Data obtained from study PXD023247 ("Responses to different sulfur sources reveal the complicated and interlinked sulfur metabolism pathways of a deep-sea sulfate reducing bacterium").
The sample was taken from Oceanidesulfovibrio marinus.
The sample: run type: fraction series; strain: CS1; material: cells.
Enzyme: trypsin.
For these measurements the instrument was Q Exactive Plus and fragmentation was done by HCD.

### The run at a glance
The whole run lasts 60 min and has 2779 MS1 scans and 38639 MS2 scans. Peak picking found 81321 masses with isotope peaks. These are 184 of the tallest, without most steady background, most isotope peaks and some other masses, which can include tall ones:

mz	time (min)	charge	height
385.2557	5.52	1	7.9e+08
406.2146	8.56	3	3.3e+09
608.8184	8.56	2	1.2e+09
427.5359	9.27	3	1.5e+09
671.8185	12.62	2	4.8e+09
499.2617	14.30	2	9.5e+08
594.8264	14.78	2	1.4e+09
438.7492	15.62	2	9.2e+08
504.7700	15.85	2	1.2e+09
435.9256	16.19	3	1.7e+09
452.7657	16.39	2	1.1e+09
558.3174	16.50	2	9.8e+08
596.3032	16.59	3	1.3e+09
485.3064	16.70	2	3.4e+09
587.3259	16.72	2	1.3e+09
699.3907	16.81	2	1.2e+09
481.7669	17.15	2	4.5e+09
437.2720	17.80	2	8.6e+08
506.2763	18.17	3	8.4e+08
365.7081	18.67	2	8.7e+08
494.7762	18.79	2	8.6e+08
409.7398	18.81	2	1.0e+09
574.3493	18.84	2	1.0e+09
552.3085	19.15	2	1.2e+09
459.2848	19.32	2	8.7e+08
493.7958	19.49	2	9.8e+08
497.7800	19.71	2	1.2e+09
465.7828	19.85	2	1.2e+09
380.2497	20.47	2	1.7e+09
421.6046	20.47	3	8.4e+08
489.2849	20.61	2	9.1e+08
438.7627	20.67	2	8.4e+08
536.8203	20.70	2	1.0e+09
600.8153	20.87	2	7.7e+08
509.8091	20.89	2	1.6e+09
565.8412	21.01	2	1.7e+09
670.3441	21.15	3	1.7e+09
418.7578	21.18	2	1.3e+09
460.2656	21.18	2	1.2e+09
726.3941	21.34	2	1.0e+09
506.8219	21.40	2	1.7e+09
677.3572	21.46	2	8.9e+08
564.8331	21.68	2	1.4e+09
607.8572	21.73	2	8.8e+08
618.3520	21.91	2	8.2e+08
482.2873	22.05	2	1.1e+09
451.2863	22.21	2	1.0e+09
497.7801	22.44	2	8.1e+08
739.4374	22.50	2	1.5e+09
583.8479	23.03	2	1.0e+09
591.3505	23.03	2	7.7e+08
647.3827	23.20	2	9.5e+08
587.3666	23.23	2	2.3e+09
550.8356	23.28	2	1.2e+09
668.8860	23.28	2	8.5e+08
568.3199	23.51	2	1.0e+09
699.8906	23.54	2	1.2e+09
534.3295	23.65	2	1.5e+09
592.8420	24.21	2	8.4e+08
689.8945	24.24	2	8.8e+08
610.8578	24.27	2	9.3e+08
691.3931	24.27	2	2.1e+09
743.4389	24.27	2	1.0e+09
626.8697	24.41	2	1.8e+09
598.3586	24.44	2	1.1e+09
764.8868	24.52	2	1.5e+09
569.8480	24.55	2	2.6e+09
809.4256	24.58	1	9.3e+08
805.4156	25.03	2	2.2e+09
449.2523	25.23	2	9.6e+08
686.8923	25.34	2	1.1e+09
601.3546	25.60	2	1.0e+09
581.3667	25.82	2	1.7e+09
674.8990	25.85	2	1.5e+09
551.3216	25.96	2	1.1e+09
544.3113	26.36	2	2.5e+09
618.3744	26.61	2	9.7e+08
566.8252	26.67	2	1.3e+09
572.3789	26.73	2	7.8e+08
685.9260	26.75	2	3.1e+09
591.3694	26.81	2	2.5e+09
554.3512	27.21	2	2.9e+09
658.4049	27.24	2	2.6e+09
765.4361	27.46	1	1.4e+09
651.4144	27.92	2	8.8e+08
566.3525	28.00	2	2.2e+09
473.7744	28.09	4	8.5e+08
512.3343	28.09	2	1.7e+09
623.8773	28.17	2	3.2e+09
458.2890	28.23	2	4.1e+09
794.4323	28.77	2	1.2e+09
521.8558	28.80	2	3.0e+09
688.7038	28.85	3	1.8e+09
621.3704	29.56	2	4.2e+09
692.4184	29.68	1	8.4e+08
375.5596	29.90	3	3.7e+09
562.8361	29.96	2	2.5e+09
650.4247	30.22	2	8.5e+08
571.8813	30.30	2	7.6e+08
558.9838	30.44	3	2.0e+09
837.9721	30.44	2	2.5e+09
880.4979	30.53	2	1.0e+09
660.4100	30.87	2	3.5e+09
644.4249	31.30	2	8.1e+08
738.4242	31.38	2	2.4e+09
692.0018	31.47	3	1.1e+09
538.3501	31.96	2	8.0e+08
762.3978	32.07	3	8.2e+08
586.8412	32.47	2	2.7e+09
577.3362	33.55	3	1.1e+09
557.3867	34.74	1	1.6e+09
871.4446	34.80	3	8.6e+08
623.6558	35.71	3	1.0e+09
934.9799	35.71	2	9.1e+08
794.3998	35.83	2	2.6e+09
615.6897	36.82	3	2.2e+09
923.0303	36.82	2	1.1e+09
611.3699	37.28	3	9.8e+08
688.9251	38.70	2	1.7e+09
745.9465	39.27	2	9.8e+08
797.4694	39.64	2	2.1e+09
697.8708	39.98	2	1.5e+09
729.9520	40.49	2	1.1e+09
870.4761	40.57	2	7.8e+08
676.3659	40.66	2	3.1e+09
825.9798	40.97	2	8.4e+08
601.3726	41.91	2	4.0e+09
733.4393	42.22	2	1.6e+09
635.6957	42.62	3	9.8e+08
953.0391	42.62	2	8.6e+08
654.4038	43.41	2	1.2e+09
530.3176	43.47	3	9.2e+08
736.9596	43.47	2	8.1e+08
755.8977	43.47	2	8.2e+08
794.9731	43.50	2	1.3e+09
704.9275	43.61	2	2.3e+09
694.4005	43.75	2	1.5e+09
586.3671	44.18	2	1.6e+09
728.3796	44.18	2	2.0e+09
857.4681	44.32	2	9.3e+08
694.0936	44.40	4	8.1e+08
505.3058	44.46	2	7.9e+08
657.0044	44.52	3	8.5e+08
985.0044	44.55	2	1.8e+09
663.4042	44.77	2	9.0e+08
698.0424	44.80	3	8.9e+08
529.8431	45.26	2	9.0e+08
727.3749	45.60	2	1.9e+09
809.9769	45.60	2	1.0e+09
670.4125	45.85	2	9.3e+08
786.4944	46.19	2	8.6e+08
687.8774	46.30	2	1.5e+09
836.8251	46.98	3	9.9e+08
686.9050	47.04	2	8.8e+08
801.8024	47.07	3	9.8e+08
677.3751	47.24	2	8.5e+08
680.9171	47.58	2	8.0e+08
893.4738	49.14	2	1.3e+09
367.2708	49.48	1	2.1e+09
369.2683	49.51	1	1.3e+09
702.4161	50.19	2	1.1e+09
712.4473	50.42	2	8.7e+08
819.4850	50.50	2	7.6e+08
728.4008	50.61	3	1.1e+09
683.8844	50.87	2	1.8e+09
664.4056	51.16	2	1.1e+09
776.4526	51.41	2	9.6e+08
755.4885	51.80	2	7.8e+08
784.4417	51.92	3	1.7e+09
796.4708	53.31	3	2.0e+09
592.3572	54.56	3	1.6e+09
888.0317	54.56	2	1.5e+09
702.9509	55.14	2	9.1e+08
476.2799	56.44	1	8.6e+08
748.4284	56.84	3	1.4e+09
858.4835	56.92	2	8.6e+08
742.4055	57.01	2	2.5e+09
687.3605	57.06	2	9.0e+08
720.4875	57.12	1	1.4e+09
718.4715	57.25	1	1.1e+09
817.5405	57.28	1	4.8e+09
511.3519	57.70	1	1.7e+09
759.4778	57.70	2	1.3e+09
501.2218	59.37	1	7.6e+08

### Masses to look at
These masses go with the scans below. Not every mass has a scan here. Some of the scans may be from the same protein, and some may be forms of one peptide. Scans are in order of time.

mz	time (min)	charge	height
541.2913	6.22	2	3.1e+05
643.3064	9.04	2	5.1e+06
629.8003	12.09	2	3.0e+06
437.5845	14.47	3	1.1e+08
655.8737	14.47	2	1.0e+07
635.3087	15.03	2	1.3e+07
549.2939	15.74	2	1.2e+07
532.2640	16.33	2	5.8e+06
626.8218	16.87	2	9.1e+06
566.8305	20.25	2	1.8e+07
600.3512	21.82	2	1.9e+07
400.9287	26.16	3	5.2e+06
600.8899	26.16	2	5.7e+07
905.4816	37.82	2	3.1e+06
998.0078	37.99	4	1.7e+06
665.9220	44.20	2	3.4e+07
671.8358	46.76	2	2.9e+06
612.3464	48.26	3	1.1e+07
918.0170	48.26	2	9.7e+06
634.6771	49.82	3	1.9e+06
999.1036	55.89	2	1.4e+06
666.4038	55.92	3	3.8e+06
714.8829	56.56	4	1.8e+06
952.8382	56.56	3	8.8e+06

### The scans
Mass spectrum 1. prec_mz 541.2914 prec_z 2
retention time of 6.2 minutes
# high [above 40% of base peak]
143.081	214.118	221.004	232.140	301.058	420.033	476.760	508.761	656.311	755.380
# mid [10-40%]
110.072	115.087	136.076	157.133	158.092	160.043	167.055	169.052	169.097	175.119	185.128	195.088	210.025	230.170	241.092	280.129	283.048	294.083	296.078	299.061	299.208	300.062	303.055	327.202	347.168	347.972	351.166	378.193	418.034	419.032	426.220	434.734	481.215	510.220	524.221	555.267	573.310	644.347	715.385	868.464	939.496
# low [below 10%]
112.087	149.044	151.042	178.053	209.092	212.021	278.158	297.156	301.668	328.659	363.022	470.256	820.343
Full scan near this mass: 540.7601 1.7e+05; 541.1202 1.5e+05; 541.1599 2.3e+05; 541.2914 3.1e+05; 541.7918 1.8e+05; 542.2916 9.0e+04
Potential peptides:
#1 AAAIVTEHGGR (prob. 99%)
Source protein: Phosphoenolpyruvate synthase (ppsA, A0ABX6NM34)
Assigned peaks: y1 (175.119); y2 (232.140); y4 (426.220); y5 (555.267); y6 (656.311); y6²⁺ (328.659); y7 (755.380); y7²⁺ (378.193); y8 (868.464); y8²⁺ (434.734); y9 (939.496); y9²⁺ (470.256); b2 (143.081); b3 (214.118); b4 (327.202); y1-NH3 (158.092); a2 (115.087); a4 (299.208); int. AI-CO (157.133); int. AI (185.128); int. HG (195.088); H immonium (110.072); R-NH3 immonium (112.087)

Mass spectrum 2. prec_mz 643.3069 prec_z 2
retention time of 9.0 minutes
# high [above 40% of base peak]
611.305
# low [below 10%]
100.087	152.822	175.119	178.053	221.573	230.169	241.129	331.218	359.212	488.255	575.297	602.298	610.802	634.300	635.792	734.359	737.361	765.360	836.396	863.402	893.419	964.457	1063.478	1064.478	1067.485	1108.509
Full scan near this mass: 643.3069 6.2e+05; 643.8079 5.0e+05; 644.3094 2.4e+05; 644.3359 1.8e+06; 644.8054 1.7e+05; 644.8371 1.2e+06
Potential peptides:
#1 (+229.16)-EENYAGAM(+15.99)R (prob. 90%)
Source protein: Tetratricopeptide repeat protein (E8L03_17435, A0ABX6NIX5)
Assigned peaks: y1 (175.119); b1 (359.212); b2 (488.255); b3 (602.298); b4 (765.360); b5 (836.396); b6 (893.419); b7 (964.457); y7-CH4SO (734.359); y8-CH4SO (863.402); a1 (331.218); a4 (737.361); p-CH4SO²⁺ (611.305); p-H2O²⁺ (634.300); intact tag (230.169)

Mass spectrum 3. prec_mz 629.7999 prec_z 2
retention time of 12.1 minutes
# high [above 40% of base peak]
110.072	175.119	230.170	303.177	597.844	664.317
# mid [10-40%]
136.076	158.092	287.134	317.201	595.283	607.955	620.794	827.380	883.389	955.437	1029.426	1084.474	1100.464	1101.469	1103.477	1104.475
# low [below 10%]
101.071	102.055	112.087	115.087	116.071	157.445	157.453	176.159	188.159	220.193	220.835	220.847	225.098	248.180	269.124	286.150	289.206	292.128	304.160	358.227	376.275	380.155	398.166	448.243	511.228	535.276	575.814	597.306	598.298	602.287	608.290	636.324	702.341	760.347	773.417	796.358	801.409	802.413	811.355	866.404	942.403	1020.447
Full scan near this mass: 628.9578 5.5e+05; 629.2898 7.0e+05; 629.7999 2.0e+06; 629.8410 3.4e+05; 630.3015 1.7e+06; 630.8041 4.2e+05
Potential peptides:
#1 (+229.16)-SMSEYQER (prob. 99%)
Source protein: Type VI secretion system ATPase TssH (clpV, A0A6P1ZHG3)
Assigned peaks: y1 (175.119); y2 (304.160); y4 (595.283); y6 (811.355); y7 (942.403); b1 (317.201); b2 (448.243); b3 (535.276); b4 (664.317); b5 (827.380); b6 (955.437); b7 (1084.474); y1-NH3 (158.092); y2-H2O (286.150); y2-NH3 (287.134); a1 (289.206); a4 (636.324); p-H2O²⁺ (620.794); int. YQ (292.128); Q immonium (101.071); E immonium (102.055); R-NH3 immonium (112.087); Y immonium (136.076); intact tag (230.170)

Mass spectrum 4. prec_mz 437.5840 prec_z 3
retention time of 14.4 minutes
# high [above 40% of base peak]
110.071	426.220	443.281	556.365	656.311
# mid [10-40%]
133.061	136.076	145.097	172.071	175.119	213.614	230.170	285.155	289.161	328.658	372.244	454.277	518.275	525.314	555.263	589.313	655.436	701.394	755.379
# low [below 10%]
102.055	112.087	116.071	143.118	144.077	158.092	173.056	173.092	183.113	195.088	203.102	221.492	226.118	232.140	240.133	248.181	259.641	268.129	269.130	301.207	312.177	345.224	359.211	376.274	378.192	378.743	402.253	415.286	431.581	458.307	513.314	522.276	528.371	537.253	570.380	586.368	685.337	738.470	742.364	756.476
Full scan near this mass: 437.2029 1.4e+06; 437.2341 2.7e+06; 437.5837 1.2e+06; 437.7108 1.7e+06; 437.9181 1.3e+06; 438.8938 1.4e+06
Relative to scan 1, this peptide measures about 229.16 Da heavier. The peaks in common include scan 1's y1, y2, y4, y5, y6, y6²⁺, y7 and y7²⁺. Moved by the same mass: scan 1's b2 to 372.244, b3 to 443.281, b4 to 556.365.
Potential peptides:
#1 (+229.16)-AAAIVTEHGGR (prob. 99%)
Source protein: Phosphoenolpyruvate synthase (ppsA, A0ABX6NM34)
Assigned peaks: y1 (175.119); y2 (232.140); y3 (289.161); y4 (426.220); y4²⁺ (213.614); y5 (555.263); y6 (656.311); y6²⁺ (328.658); y7 (755.379); y7²⁺ (378.192); b1 (301.207); b2 (372.244); b3 (443.281); b4 (556.365); b5 (655.436); b6 (756.476); y1-NH3 (158.092); y5-H2O (537.253); y5-H2O²⁺ (269.130); b6-H2O (738.470); a3 (415.286); a4 (528.371); p-H2O³⁺ (431.581); int. HG (195.088); E immonium (102.055); H immonium (110.071); R-NH3 immonium (112.087); intact tag (230.170)

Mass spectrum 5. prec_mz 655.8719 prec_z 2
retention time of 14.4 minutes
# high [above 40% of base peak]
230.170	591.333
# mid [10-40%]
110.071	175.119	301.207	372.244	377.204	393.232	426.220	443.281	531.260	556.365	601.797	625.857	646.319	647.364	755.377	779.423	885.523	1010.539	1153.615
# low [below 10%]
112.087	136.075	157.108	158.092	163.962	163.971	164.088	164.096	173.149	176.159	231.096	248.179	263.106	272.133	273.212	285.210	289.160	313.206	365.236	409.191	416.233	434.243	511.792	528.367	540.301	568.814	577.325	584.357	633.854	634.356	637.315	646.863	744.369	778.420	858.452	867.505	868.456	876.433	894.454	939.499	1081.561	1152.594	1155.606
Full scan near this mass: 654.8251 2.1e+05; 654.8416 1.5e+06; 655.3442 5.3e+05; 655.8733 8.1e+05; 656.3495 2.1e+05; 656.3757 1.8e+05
The same neutral mass as scan 4, at another charge and at about the same time. Shared peaks include scan 4's b1, b2, b3, b4, y1, y3, y4 and y7.
Potential peptides:
#1 (+229.16)-AAAIVTEHGGR (prob. 99%)
Source protein: Phosphoenolpyruvate synthase (ppsA, A0ABX6NM34)
Assigned peaks: y1 (175.119); y3 (289.160); y4 (426.220); y7 (755.377); y8 (868.456); y9 (939.499); y10 (1010.539); b1 (301.207); b2 (372.244); b3 (443.281); b4 (556.365); b7 (885.523); b8²⁺ (511.792); b9²⁺ (540.301); b10²⁺ (568.814); y1-H2O (157.108); y1-NH3 (158.092); y3-NH3 (272.133); y4-NH3 (409.191); b7-H2O (867.505); a1 (273.212); a4 (528.367); p-H2O²⁺ (646.863); p-NH3²⁺ (647.364); H immonium (110.071); R-NH3 immonium (112.087); intact tag (230.170)

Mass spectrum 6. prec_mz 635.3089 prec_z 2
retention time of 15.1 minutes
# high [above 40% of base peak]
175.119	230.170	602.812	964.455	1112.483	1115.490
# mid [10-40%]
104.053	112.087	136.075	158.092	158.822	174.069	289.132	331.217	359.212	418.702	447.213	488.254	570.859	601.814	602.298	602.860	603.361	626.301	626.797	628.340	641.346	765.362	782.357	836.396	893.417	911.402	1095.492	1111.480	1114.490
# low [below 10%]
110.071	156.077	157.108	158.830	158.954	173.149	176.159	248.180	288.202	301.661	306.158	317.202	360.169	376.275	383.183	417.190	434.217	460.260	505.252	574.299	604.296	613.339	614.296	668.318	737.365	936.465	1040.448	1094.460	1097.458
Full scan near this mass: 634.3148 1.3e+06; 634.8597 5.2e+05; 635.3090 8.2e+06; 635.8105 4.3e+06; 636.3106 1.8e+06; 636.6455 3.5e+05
Against scan 2, the neutral mass is about 16.00 Da lighter. The peaks in common include that scan's b1, b2, b3, b4, b5, b6, b7 and y1.
Potential peptides:
#1 (+229.16)-EENYAGAMR (prob. 99%)
Source protein: Tetratricopeptide repeat protein (E8L03_17435, A0ABX6NIX5)
Assigned peaks: y1 (175.119); y2 (306.158); y4 (434.217); y5 (505.252); y6 (668.318); y7 (782.357); y8 (911.402); b1 (359.212); b2 (488.254); b3 (602.298); b4 (765.362); b5 (836.396); b6 (893.417); b7 (964.455); b8 (1095.492); y1-H2O (157.108); y1-NH3 (158.092); y2-NH3 (289.132); y3-NH3 (360.169); y4-NH3 (417.190); a1 (331.217); a2 (460.260); a3 (574.299); a4 (737.365); a7 (936.465); p-H2O²⁺ (626.301); p-NH3²⁺ (626.797); M immonium (104.053); R-NH3 immonium (112.087); Y immonium (136.075); intact tag (230.170)

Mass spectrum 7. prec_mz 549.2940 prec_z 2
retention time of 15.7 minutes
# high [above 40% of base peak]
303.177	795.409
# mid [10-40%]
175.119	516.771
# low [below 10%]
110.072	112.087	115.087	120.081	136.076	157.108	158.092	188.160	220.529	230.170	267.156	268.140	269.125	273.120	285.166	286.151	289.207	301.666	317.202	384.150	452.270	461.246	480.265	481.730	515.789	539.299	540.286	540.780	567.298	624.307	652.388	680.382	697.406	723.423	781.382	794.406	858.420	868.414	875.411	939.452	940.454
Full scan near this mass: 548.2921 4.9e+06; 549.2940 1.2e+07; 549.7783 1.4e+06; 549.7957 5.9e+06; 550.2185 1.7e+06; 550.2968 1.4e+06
Potential peptides:
#1 (+229.16)-SYSLDQR (prob. 90%)
Source protein: Phosphoenolpyruvate synthase (ppsA, A0ABX6NM34)
Assigned peaks: y1 (175.119); y2 (303.177); y6 (781.382); b1 (317.202); b2 (480.265); b3 (567.298); b4 (680.382); b5 (795.409); y1-H2O (157.108); y1-NH3 (158.092); y2-H2O (285.166); y2-NH3 (286.151); a1 (289.207); a2 (452.270); a3 (539.299); a4 (652.388); p-H2O²⁺ (540.286); p-NH3²⁺ (540.780); R-NH3 immonium (112.087); Y immonium (136.076); intact tag (230.170)

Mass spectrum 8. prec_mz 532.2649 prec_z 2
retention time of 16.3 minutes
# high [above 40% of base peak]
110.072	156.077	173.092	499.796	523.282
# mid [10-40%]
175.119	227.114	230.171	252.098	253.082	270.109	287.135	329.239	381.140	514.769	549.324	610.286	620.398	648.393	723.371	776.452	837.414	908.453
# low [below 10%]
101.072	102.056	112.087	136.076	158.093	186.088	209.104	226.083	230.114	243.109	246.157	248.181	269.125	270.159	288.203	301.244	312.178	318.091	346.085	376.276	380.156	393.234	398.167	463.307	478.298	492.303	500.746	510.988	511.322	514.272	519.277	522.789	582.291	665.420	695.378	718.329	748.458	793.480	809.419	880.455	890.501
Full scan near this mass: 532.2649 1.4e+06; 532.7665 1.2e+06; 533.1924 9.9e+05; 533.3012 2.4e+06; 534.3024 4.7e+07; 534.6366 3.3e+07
Potential peptides:
#1 (+229.16)-YGC(+57.02)LNAH (prob. 95%)
Source protein: Methionyl-tRNA formyltransferase (fmt, A0A6P1ZLD5)
Assigned peaks: y1 (156.077); y2 (227.114); b1 (393.234); b3 (610.286); b4 (723.371); b5 (837.414); b6 (908.453); y2-H2O (209.104); a3 (582.291); a4 (695.378); a5 (809.419); a6 (880.455); H immonium (110.072); Y immonium (136.076); intact tag (230.171)

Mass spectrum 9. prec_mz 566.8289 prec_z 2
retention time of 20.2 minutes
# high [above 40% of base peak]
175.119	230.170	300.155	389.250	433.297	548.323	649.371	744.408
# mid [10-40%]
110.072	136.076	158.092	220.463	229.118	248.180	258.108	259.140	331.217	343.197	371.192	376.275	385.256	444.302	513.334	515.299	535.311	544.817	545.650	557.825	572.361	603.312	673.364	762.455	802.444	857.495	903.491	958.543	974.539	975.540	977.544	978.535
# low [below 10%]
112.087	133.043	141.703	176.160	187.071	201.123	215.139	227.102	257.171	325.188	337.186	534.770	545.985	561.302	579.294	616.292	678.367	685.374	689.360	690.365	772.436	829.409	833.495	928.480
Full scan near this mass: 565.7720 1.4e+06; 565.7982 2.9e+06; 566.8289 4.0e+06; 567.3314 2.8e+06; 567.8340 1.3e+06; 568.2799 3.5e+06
Potential peptides:
#1 (+229.16)-TLQGDLTR (prob. 99%)
Source protein: M23 family metallopeptidase (DQK91_15755, A0A6P1ZEL9)
Assigned peaks: y1 (175.119); y3 (389.250); y5 (561.302); y6 (689.360); y7 (802.444); b1 (331.217); b2 (444.302); b3 (572.361); b5 (744.408); b6 (857.495); b7 (958.543); y1-NH3 (158.092); y2-NH3 (259.140); p-H2O²⁺ (557.825); R-NH3 immonium (112.087); intact tag (230.170)
Likely co-fragmented peptide: (+229.16)-VGGC(+57.02)PEVVC(+57.02)HK(+229.16) [z=3] - y1 (376.275); y2 (513.334); b4 (603.312); y3 (673.364); y4 (772.436); b6 (829.409); b7 (928.480)

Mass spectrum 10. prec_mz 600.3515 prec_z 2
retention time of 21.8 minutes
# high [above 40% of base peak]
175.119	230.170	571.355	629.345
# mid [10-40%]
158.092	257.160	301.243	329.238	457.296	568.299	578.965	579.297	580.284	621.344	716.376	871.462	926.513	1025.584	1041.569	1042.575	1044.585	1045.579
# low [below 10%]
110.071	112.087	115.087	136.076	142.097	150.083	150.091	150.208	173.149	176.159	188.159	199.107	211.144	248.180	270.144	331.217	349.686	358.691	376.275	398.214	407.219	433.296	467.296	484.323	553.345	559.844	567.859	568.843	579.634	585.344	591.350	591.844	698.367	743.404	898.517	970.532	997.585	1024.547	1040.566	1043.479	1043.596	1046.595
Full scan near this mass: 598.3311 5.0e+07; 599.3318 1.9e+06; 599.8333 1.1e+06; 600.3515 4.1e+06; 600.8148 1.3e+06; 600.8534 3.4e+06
Potential peptides:
#1 (+229.16)-VQGDSPLVR (prob. 99%)
Source protein: Type VI secretion system ATPase TssH (clpV, A0A6P1ZHG3)
Assigned peaks: y1 (175.119); y4 (484.323); y5 (571.355); y7 (743.404); y8 (871.462); b1 (329.238); b2 (457.296); b4 (629.345); b5 (716.376); b7 (926.513); b8 (1025.584); y1-NH3 (158.092); y2-NH3 (257.160); y4-NH3 (467.296); y5-H2O (553.345); b5-H2O (698.367); a1 (301.243); a7 (898.517); a8 (997.585); p-H2O²⁺ (591.350); int. PL (211.144); R-NH3 immonium (112.087); intact tag (230.170)

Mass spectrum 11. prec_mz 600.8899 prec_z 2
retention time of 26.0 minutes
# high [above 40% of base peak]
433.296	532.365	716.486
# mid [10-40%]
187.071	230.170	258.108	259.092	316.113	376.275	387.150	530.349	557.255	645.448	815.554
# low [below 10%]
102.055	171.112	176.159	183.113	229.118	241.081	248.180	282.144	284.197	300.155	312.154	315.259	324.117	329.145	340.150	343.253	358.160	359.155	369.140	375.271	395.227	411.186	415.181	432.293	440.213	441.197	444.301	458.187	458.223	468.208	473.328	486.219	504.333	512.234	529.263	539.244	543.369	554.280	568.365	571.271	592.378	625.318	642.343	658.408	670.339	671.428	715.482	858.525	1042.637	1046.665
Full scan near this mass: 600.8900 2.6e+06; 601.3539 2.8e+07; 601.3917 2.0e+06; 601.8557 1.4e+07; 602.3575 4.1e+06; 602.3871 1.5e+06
Potential peptides:
#1 (+229.16)-LTVQPGK(+229.16) (prob. 99%)
Source protein: Methionyl-tRNA formyltransferase (fmt, A0A6P1ZLD5)
Assigned peaks: y1 (376.275); y2 (433.296); y3 (530.349); y4 (658.408); y6 (858.525); b1 (343.253); b2 (444.301); b3 (543.369); b4 (671.428); a1 (315.259); p-NH3²⁺ (592.378); intact tag (230.170)

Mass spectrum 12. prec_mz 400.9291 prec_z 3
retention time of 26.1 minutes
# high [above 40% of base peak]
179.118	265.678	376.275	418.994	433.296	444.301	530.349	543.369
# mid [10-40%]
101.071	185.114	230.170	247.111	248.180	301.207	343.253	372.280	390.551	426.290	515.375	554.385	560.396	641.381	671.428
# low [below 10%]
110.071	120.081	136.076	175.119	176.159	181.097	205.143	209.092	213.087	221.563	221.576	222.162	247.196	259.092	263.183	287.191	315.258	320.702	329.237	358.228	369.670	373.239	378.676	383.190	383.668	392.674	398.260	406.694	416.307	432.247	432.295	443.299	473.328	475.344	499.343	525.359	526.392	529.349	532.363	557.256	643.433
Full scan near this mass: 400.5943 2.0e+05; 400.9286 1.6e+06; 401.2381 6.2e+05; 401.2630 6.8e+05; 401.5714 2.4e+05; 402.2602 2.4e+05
The same neutral mass as scan 11, at another charge and at about the same time. Recurring here: scan 11's b1, b2, b3, b4, y1, y2 and y3.
Potential peptides:
#1 (+229.16)-LTVQPGK(+229.16) (prob. 99%)
Source protein: Methionyl-tRNA formyltransferase (fmt, A0A6P1ZLD5)
Assigned peaks: y1 (376.275); y2 (433.296); y3 (530.349); y3²⁺ (265.678); b1 (343.253); b2 (444.301); b3 (543.369); b4 (671.428); y4-NH3 (641.381); b2-H2O (426.290); b3-H2O (525.359); a1 (315.258); a2 (416.307); a3 (515.375); a4 (643.433); Q immonium (101.071); intact tag (230.170)

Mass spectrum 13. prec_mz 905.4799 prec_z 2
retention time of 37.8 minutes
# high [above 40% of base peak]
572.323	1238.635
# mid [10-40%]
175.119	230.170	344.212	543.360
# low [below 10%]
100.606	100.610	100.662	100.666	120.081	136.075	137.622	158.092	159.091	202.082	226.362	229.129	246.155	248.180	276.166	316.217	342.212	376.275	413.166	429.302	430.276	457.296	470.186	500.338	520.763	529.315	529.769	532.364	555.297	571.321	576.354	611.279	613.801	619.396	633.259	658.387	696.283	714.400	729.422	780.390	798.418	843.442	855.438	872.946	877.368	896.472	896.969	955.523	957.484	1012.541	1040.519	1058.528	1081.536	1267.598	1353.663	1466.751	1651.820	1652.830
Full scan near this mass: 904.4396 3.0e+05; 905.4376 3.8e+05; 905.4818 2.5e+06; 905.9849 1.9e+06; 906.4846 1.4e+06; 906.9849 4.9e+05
Potential peptides:
#1 (+229.16)-NLDPEGPEADLALAR (prob. 99%)
Source protein: Tetratricopeptide repeat protein (E8L03_17435, A0ABX6NIX5)
Assigned peaks: y1 (175.119); y2 (246.155); y4 (430.276); y5 (543.360); y6 (658.387); y7 (729.422); y9 (955.523); y10 (1012.541); y12 (1238.635); y13 (1353.663); y14 (1466.751); b1 (344.212); b2 (457.296); b3 (572.323); b5 (798.418); b6 (855.438); b8 (1081.536); b10 (1267.598); y1-NH3 (158.092); y2-NH3 (229.129); y3-NH3 (342.212); b3-NH3 (555.297); a1 (316.217); a2 (429.302); p-H2O²⁺ (896.472); p-NH3²⁺ (896.969); int. EGPE (413.166); intact tag (230.170)

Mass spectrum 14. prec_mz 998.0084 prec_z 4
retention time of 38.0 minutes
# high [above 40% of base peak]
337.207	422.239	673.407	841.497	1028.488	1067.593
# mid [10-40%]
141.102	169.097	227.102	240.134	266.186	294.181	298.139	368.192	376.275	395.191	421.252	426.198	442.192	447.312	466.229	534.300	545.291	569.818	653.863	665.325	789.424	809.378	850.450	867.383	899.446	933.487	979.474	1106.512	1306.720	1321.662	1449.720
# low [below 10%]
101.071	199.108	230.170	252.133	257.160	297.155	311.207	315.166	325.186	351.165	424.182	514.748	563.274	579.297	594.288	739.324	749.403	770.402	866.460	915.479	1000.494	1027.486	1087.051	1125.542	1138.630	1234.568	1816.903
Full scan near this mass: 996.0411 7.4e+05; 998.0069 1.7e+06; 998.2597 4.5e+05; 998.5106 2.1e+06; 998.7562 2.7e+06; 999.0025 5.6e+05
Potential peptides:
#1 (+229.16)-WEPGAEEPPVQPAAQPESQPAEQPAAPEPAPEAK(+229.16) (prob. 90%)
Source protein: Tetratricopeptide repeat protein (E8L03_17435, A0ABX6NIX5)
Assigned peaks: y1 (376.275); y2 (447.312); y4 (673.407); y4²⁺ (337.207); y6 (841.497); y6²⁺ (421.252); y8 (1067.593); y8²⁺ (534.300); y9 (1138.630); y9²⁺ (569.818); y11 (1306.720); y11²⁺ (653.863); y15²⁺ (866.460); y19²⁺ (1087.051); b2 (545.291); b5 (770.402); b6 (899.446); b7 (1028.488); b8 (1125.542); b10 (1321.662); b11 (1449.720); b15 (1816.903); a7 (1000.494); int. PA-CO (141.102); int. PA (169.097); int. EP-CO (199.108); int. EP (227.102); int. PAA (240.134); int. PPV (294.181); int. QPA (297.155); int. PAE (298.139); int. PVQ (325.186); int. QPAA (368.192); int. APEP (395.191); int. PPVQ (422.239); int. AQPE (426.198); int. QPES (442.192); int. PAAPE (466.229); int. PAAQPE (594.288); Q immonium (101.071); intact tag (230.170)

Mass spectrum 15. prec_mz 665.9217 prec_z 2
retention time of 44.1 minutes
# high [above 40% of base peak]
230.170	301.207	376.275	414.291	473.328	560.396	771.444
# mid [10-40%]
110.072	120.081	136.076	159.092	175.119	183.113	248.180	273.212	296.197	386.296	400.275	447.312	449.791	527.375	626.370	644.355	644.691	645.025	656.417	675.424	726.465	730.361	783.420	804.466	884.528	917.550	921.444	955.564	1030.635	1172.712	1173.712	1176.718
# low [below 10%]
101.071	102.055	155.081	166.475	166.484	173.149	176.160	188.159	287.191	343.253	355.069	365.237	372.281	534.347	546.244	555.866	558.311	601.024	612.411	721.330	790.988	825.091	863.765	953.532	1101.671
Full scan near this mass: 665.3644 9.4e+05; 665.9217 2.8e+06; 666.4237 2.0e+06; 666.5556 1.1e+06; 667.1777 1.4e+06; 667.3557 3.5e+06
Potential peptides:
#1 (+229.16)-AILEDLAK(+229.16) (prob. 99%)
Source protein: Tetratricopeptide repeat protein (E8L03_17435, A0ABX6NIX5)
Assigned peaks: y1 (376.275); y2 (447.312); y3 (560.396); y4 (675.424); y5 (804.466); y6 (917.550); y7 (1030.635); b1 (301.207); b2 (414.291); b3 (527.375); b4 (656.417); b5 (771.444); b6 (884.528); b7 (955.564); a1 (273.212); a2 (386.296); E immonium (102.055); intact tag (230.170)

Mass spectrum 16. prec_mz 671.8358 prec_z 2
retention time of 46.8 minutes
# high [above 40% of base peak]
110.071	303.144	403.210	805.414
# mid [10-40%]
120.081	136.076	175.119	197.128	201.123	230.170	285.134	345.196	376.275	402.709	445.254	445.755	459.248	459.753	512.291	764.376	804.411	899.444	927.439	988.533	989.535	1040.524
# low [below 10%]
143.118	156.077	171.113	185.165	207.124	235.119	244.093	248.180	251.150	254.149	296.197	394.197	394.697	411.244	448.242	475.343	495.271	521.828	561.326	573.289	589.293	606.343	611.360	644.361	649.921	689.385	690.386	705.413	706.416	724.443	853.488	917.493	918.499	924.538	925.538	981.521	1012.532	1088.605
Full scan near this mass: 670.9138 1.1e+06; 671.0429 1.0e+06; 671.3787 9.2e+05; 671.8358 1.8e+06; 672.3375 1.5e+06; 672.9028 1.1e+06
Potential peptides:
#1 (+229.16)-NDTFGYLHF (prob. 98%)
Source protein: Tetratricopeptide repeat protein (E8L03_17435, A0ABX6NIX5)
Assigned peaks: y2 (303.144); b5 (764.376); b6 (927.439); b7 (1040.524); b8²⁺ (589.293); y2-H2O (285.134); a6 (899.444); a7 (1012.532); H immonium (110.071); F immonium (120.081); Y immonium (136.076); intact tag (230.170)

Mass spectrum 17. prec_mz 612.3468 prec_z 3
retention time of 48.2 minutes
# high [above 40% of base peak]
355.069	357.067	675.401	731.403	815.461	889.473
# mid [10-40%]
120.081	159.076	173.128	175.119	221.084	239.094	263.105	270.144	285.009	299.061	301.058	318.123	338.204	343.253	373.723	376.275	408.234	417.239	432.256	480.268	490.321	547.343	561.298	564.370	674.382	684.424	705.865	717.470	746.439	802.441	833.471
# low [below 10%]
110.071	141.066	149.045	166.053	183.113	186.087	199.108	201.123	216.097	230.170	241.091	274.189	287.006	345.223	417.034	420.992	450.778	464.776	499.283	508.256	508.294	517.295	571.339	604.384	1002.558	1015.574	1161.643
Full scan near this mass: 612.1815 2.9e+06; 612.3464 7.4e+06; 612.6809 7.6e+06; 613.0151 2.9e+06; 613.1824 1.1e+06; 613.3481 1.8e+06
Potential peptides:
#1 (+229.16)-LFGQASLSAGLESAVR (prob. 99%)
Source protein: Phosphoenolpyruvate synthase (ppsA, A0ABX6NM34)
Assigned peaks: y1 (175.119); y2 (274.189); y3 (345.223); y4 (432.256); y5 (561.298); y6 (674.382); y7 (731.403); y8 (802.441); y9 (889.473); y10 (1002.558); b1 (343.253); b2 (490.321); b3 (547.343); b4 (675.401); b5 (746.439); b6 (833.471); b10 (1161.643); b6-H2O (815.461); b8-H2O (1015.574); int. AS-H2O (141.066); int. AS (159.076); int. SL-CO (173.128); int. SL-H2O (183.113); int. GQ (186.087); int. SL (201.123); int. SAG (216.097); F immonium (120.081); intact tag (230.170)

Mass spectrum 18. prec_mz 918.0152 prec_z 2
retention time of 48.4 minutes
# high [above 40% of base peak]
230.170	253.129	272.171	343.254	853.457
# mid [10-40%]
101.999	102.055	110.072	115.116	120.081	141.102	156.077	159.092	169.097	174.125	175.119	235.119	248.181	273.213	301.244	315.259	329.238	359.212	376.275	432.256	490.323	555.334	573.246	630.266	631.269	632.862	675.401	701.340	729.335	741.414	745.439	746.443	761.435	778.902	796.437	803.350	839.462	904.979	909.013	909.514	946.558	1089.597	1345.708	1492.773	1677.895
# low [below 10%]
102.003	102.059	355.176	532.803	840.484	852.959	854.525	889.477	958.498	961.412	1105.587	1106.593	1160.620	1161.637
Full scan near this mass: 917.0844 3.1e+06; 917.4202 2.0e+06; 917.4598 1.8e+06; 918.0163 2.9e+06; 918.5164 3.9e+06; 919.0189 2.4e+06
Same neutral mass as scan 17, at another charge and at about the same time. Shared peaks include that scan's b1, b2, b4, b5, b10, y1, y4 and y9.
Potential peptides:
#1 (+229.16)-LFGQASLSAGLESAVR (prob. 99%)
Source protein: Phosphoenolpyruvate synthase (ppsA, A0ABX6NM34)
Assigned peaks: y1 (175.119); y4 (432.256); y9 (889.477); y11 (1089.597); y12 (1160.620); y14 (1345.708); y15 (1492.773); b1 (343.254); b2 (490.323); b4 (675.401); b5 (746.443); b7 (946.558); b10 (1161.637); a1 (315.259); p-H2O²⁺ (909.013); E immonium (102.055); F immonium (120.081); intact tag (230.170); p-H2O²⁺ 13C (909.514)

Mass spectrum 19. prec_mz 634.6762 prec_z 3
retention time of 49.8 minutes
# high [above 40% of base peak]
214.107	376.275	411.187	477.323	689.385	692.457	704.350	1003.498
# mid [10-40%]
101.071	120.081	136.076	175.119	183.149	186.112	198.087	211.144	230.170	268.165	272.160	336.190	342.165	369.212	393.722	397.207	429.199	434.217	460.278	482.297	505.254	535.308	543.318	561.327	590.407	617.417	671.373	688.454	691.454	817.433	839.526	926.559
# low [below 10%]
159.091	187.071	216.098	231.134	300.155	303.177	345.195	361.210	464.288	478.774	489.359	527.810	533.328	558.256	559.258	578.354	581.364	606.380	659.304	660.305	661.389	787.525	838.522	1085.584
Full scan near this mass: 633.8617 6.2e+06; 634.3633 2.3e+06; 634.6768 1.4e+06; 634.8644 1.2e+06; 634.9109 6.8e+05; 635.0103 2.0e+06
Potential peptides:
#1 (+229.16)-MVTQPLGELAQAMQR (prob. 99%)
Source protein: HAMP domain-containing protein (DQK91_09510, A0A6P1ZH01)
Assigned peaks: y1 (175.119); y2 (303.177); y3 (434.217); y4 (505.254); y6 (704.350); y7 (817.433); y9 (1003.498); b1 (361.210); b2 (460.278); b3 (561.327); b4 (689.385); b8 (1085.584); b3-H2O (543.318); b4-H2O (671.373); a3 (533.328); a4 (661.389); int. PLG (268.165); int. LGE (300.155); int. PLGE (397.207); Q immonium (101.071); intact tag (230.170)

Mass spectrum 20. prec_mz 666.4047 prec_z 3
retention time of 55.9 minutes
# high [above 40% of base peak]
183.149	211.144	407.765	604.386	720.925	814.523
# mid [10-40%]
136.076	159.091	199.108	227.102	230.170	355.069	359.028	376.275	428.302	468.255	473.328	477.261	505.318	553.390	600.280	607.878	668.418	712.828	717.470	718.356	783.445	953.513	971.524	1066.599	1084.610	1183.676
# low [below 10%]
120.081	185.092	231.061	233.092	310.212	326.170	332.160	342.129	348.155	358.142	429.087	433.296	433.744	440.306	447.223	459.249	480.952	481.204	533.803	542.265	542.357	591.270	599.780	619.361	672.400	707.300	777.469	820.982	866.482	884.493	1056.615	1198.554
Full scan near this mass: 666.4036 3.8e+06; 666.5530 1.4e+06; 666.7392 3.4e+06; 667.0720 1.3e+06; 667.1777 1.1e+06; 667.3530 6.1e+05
Potential peptides:
#1 (+229.16)-PLLDDTSLVPIVEK(+229.16) (prob. 99%)
Source protein: Phosphoenolpyruvate synthase (ppsA, A0ABX6NM34)
Assigned peaks: y1 (376.275); y2 (505.318); y3 (604.386); y4 (717.470); y5 (814.523); y5²⁺ (407.765); y9²⁺ (607.878); b2 (440.306); b3 (553.390); b4 (668.418); b5 (783.445); b6 (884.493); b7 (971.524); b8 (1084.610); b9 (1183.676); b6-H2O (866.482); b7-H2O (953.513); b8-H2O (1066.599); a8 (1056.615); int. PI-CO (183.149); int. PI (211.144); int. DD (231.061); int. LVP (310.212); intact tag (230.170)

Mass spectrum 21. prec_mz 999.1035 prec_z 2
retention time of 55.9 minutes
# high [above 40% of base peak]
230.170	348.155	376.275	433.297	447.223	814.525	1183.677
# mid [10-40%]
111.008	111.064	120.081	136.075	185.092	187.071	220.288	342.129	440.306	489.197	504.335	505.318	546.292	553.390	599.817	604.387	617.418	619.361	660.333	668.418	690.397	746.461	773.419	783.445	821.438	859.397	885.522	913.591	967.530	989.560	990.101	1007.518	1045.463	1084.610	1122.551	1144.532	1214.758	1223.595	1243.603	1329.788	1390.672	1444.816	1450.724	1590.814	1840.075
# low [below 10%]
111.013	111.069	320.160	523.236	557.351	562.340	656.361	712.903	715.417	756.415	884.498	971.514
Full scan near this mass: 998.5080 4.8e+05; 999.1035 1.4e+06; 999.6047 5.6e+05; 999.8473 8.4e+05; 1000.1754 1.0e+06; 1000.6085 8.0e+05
The same neutral mass as scan 20, at another charge and at about the same time. The peaks in common include scan 20's b5, b6, b8, b9, y1, y2, y3 and y5.
Potential peptides:
#1 (+229.16)-PLLDDTSLVPIVEK(+229.16) (prob. 99%)
Source protein: Phosphoenolpyruvate synthase (ppsA, A0ABX6NM34)
Assigned peaks: y1 (376.275); y2 (505.318); y3 (604.387); y5 (814.525); y6 (913.591); y9 (1214.758); y10 (1329.788); y11 (1444.816); b2 (440.306); b3 (553.390); b4 (668.418); b5 (783.445); b6 (884.498); b8 (1084.610); b9 (1183.677); p-H2O²⁺ (990.101); intact tag (230.170)

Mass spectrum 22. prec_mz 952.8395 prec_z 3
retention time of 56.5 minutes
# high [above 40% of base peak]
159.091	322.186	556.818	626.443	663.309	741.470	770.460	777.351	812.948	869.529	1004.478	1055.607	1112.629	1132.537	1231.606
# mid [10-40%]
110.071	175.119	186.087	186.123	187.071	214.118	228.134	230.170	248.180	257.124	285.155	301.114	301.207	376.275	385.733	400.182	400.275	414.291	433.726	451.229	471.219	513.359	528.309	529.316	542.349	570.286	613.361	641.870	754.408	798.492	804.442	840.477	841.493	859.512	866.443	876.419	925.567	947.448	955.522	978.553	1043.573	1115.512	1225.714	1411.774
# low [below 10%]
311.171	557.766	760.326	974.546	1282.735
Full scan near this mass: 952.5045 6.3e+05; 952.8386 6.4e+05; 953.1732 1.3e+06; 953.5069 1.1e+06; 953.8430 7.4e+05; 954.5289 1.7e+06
Potential peptides:
#1 (+229.16)-AVLIN(+0.98)GAWGLGENVVQGAVNPDEFR as its M+1 isotope (prob. 90%)
Source protein: Phosphoenolpyruvate synthase (ppsA, A0ABX6NM34)
Assigned peaks: y1 (175.119); y2 (322.186); y3 (451.229); y5 (663.309); y6 (777.351); y7 (876.419); y8 (947.448); y9 (1004.478); y10 (1132.537); y11 (1231.606); b1 (301.207); b2 (400.275); b3 (513.359); b4 (626.443); b5 (741.470); b6 (798.492); b7 (869.529); b8 (1055.607); b9 (1112.629); b10 (1225.714); b11 (1282.735); b12 (1411.774); y6-NH3 (760.326); y10-H2O²⁺ (557.766); int. QG (186.087); int. NV-CO (186.123); int. GE (187.071); int. NV (214.118); int. VQ (228.134); int. QGA (257.124); int. VQG (285.155); int. GEN (301.114); int. VNP (311.171); int. GENV (400.182); W immonium (159.091); intact tag (230.170)

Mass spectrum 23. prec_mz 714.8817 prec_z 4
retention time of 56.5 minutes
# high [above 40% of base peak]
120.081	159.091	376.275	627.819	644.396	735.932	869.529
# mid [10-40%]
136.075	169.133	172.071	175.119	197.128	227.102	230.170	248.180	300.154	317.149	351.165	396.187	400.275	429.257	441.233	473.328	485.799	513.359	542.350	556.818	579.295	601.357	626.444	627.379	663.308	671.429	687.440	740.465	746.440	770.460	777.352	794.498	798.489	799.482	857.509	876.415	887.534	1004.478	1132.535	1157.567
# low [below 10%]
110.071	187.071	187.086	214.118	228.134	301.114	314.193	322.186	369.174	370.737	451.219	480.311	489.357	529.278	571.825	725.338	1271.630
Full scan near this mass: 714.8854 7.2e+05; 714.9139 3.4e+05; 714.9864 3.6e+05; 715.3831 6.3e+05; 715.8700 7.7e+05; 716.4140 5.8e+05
Potential peptides:
#1 (+229.16)-AVLIN(+0.98)GAWGLGENVVQGAVNPDEFR as its M+1 isotope (prob. 90%)
Source protein: Phosphoenolpyruvate synthase (ppsA, A0ABX6NM34)
Assigned peaks: y1 (175.119); y2 (322.186); y5 (663.308); y6 (777.352); y7 (876.415); y9 (1004.478); y10 (1132.535); b2 (400.275); b3 (513.359); b4 (626.444); b6 (798.489); b7 (869.529); int. GLG (228.134); int. LGE (300.154); int. GEN (301.114); F immonium (120.081); W immonium (159.091); intact tag (230.170)

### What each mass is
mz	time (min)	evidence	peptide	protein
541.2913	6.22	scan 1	AAAIVTEHGGR	ppsA
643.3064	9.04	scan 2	(+229.16)-EENYAGAM(+15.99)R	Tetratricopeptide repeat protein (A0ABX6NIX5)
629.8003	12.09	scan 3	(+229.16)-SMSEYQER	clpV
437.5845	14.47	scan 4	(+229.16)-AAAIVTEHGGR	ppsA
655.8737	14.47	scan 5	(+229.16)-AAAIVTEHGGR	ppsA
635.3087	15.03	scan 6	(+229.16)-EENYAGAMR	Tetratricopeptide repeat protein (A0ABX6NIX5)
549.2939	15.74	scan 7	(+229.16)-SYSLDQR	ppsA
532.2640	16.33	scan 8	(+229.16)-YGC(+57.02)LNAH	fmt
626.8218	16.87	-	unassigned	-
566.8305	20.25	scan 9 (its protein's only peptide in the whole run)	(+229.16)-TLQGDLTR	M23 family metallopeptidase (A0A6P1ZEL9) (rests on one peptide)
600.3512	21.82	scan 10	(+229.16)-VQGDSPLVR	clpV
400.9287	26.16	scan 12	(+229.16)-LTVQPGK(+229.16)	fmt
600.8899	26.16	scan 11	(+229.16)-LTVQPGK(+229.16)	fmt
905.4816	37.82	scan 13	(+229.16)-NLDPEGPEADLALAR	Tetratricopeptide repeat protein (A0ABX6NIX5)
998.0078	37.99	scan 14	(+229.16)-WEPGAEEPPVQPAAQPESQPAEQPAAPEPAPEAK(+229.16)	Tetratricopeptide repeat protein (A0ABX6NIX5)
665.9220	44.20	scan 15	(+229.16)-AILEDLAK(+229.16)	Tetratricopeptide repeat protein (A0ABX6NIX5)
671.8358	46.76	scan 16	(+229.16)-NDTFGYLHF	Tetratricopeptide repeat protein (A0ABX6NIX5)
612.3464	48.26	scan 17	(+229.16)-LFGQASLSAGLESAVR	ppsA
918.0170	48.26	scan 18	(+229.16)-LFGQASLSAGLESAVR	ppsA
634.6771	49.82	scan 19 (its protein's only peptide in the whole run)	(+229.16)-MVTQPLGELAQAMQR	HAMP domain-containing protein (A0A6P1ZH01) (rests on one peptide)
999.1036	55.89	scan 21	(+229.16)-PLLDDTSLVPIVEK(+229.16)	ppsA
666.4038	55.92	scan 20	(+229.16)-PLLDDTSLVPIVEK(+229.16)	ppsA
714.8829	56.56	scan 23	(+229.16)-AVLIN(+0.98)GAWGLGENVVQGAVNPDEFR as its M+1 isotope	ppsA
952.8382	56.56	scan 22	(+229.16)-AVLIN(+0.98)GAWGLGENVVQGAVNPDEFR as its M+1 isotope	ppsA

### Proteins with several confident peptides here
- Scans 1, 4, 5, 7, 17, 18, 20, 21, 22 and 23: 5 peptides of Phosphoenolpyruvate synthase (ppsA, A0ABX6NM34). These scans cover residues 90-105, 216-240, 244-257, 348-354 and 407-417 of its 797 residues.
- Scans 2, 6, 13, 14, 15 and 16: 5 peptides of Tetratricopeptide repeat protein (E8L03_17435, A0ABX6NIX5). These scans cover residues 109-117, 138-171, 669-683, 822-830 and 1059-1066 of its 1097 residues.
- Scans 3 and 10: 2 peptides of Type VI secretion system ATPase TssH (clpV, A0A6P1ZHG3). These scans cover residues 549-557 and 662-669 of its 929 residues.
- Scans 8, 11 and 12: 2 peptides of Methionyl-tRNA formyltransferase (fmt, A0A6P1ZLD5). These scans cover residues 97-103 and 244-250 of its 312 residues.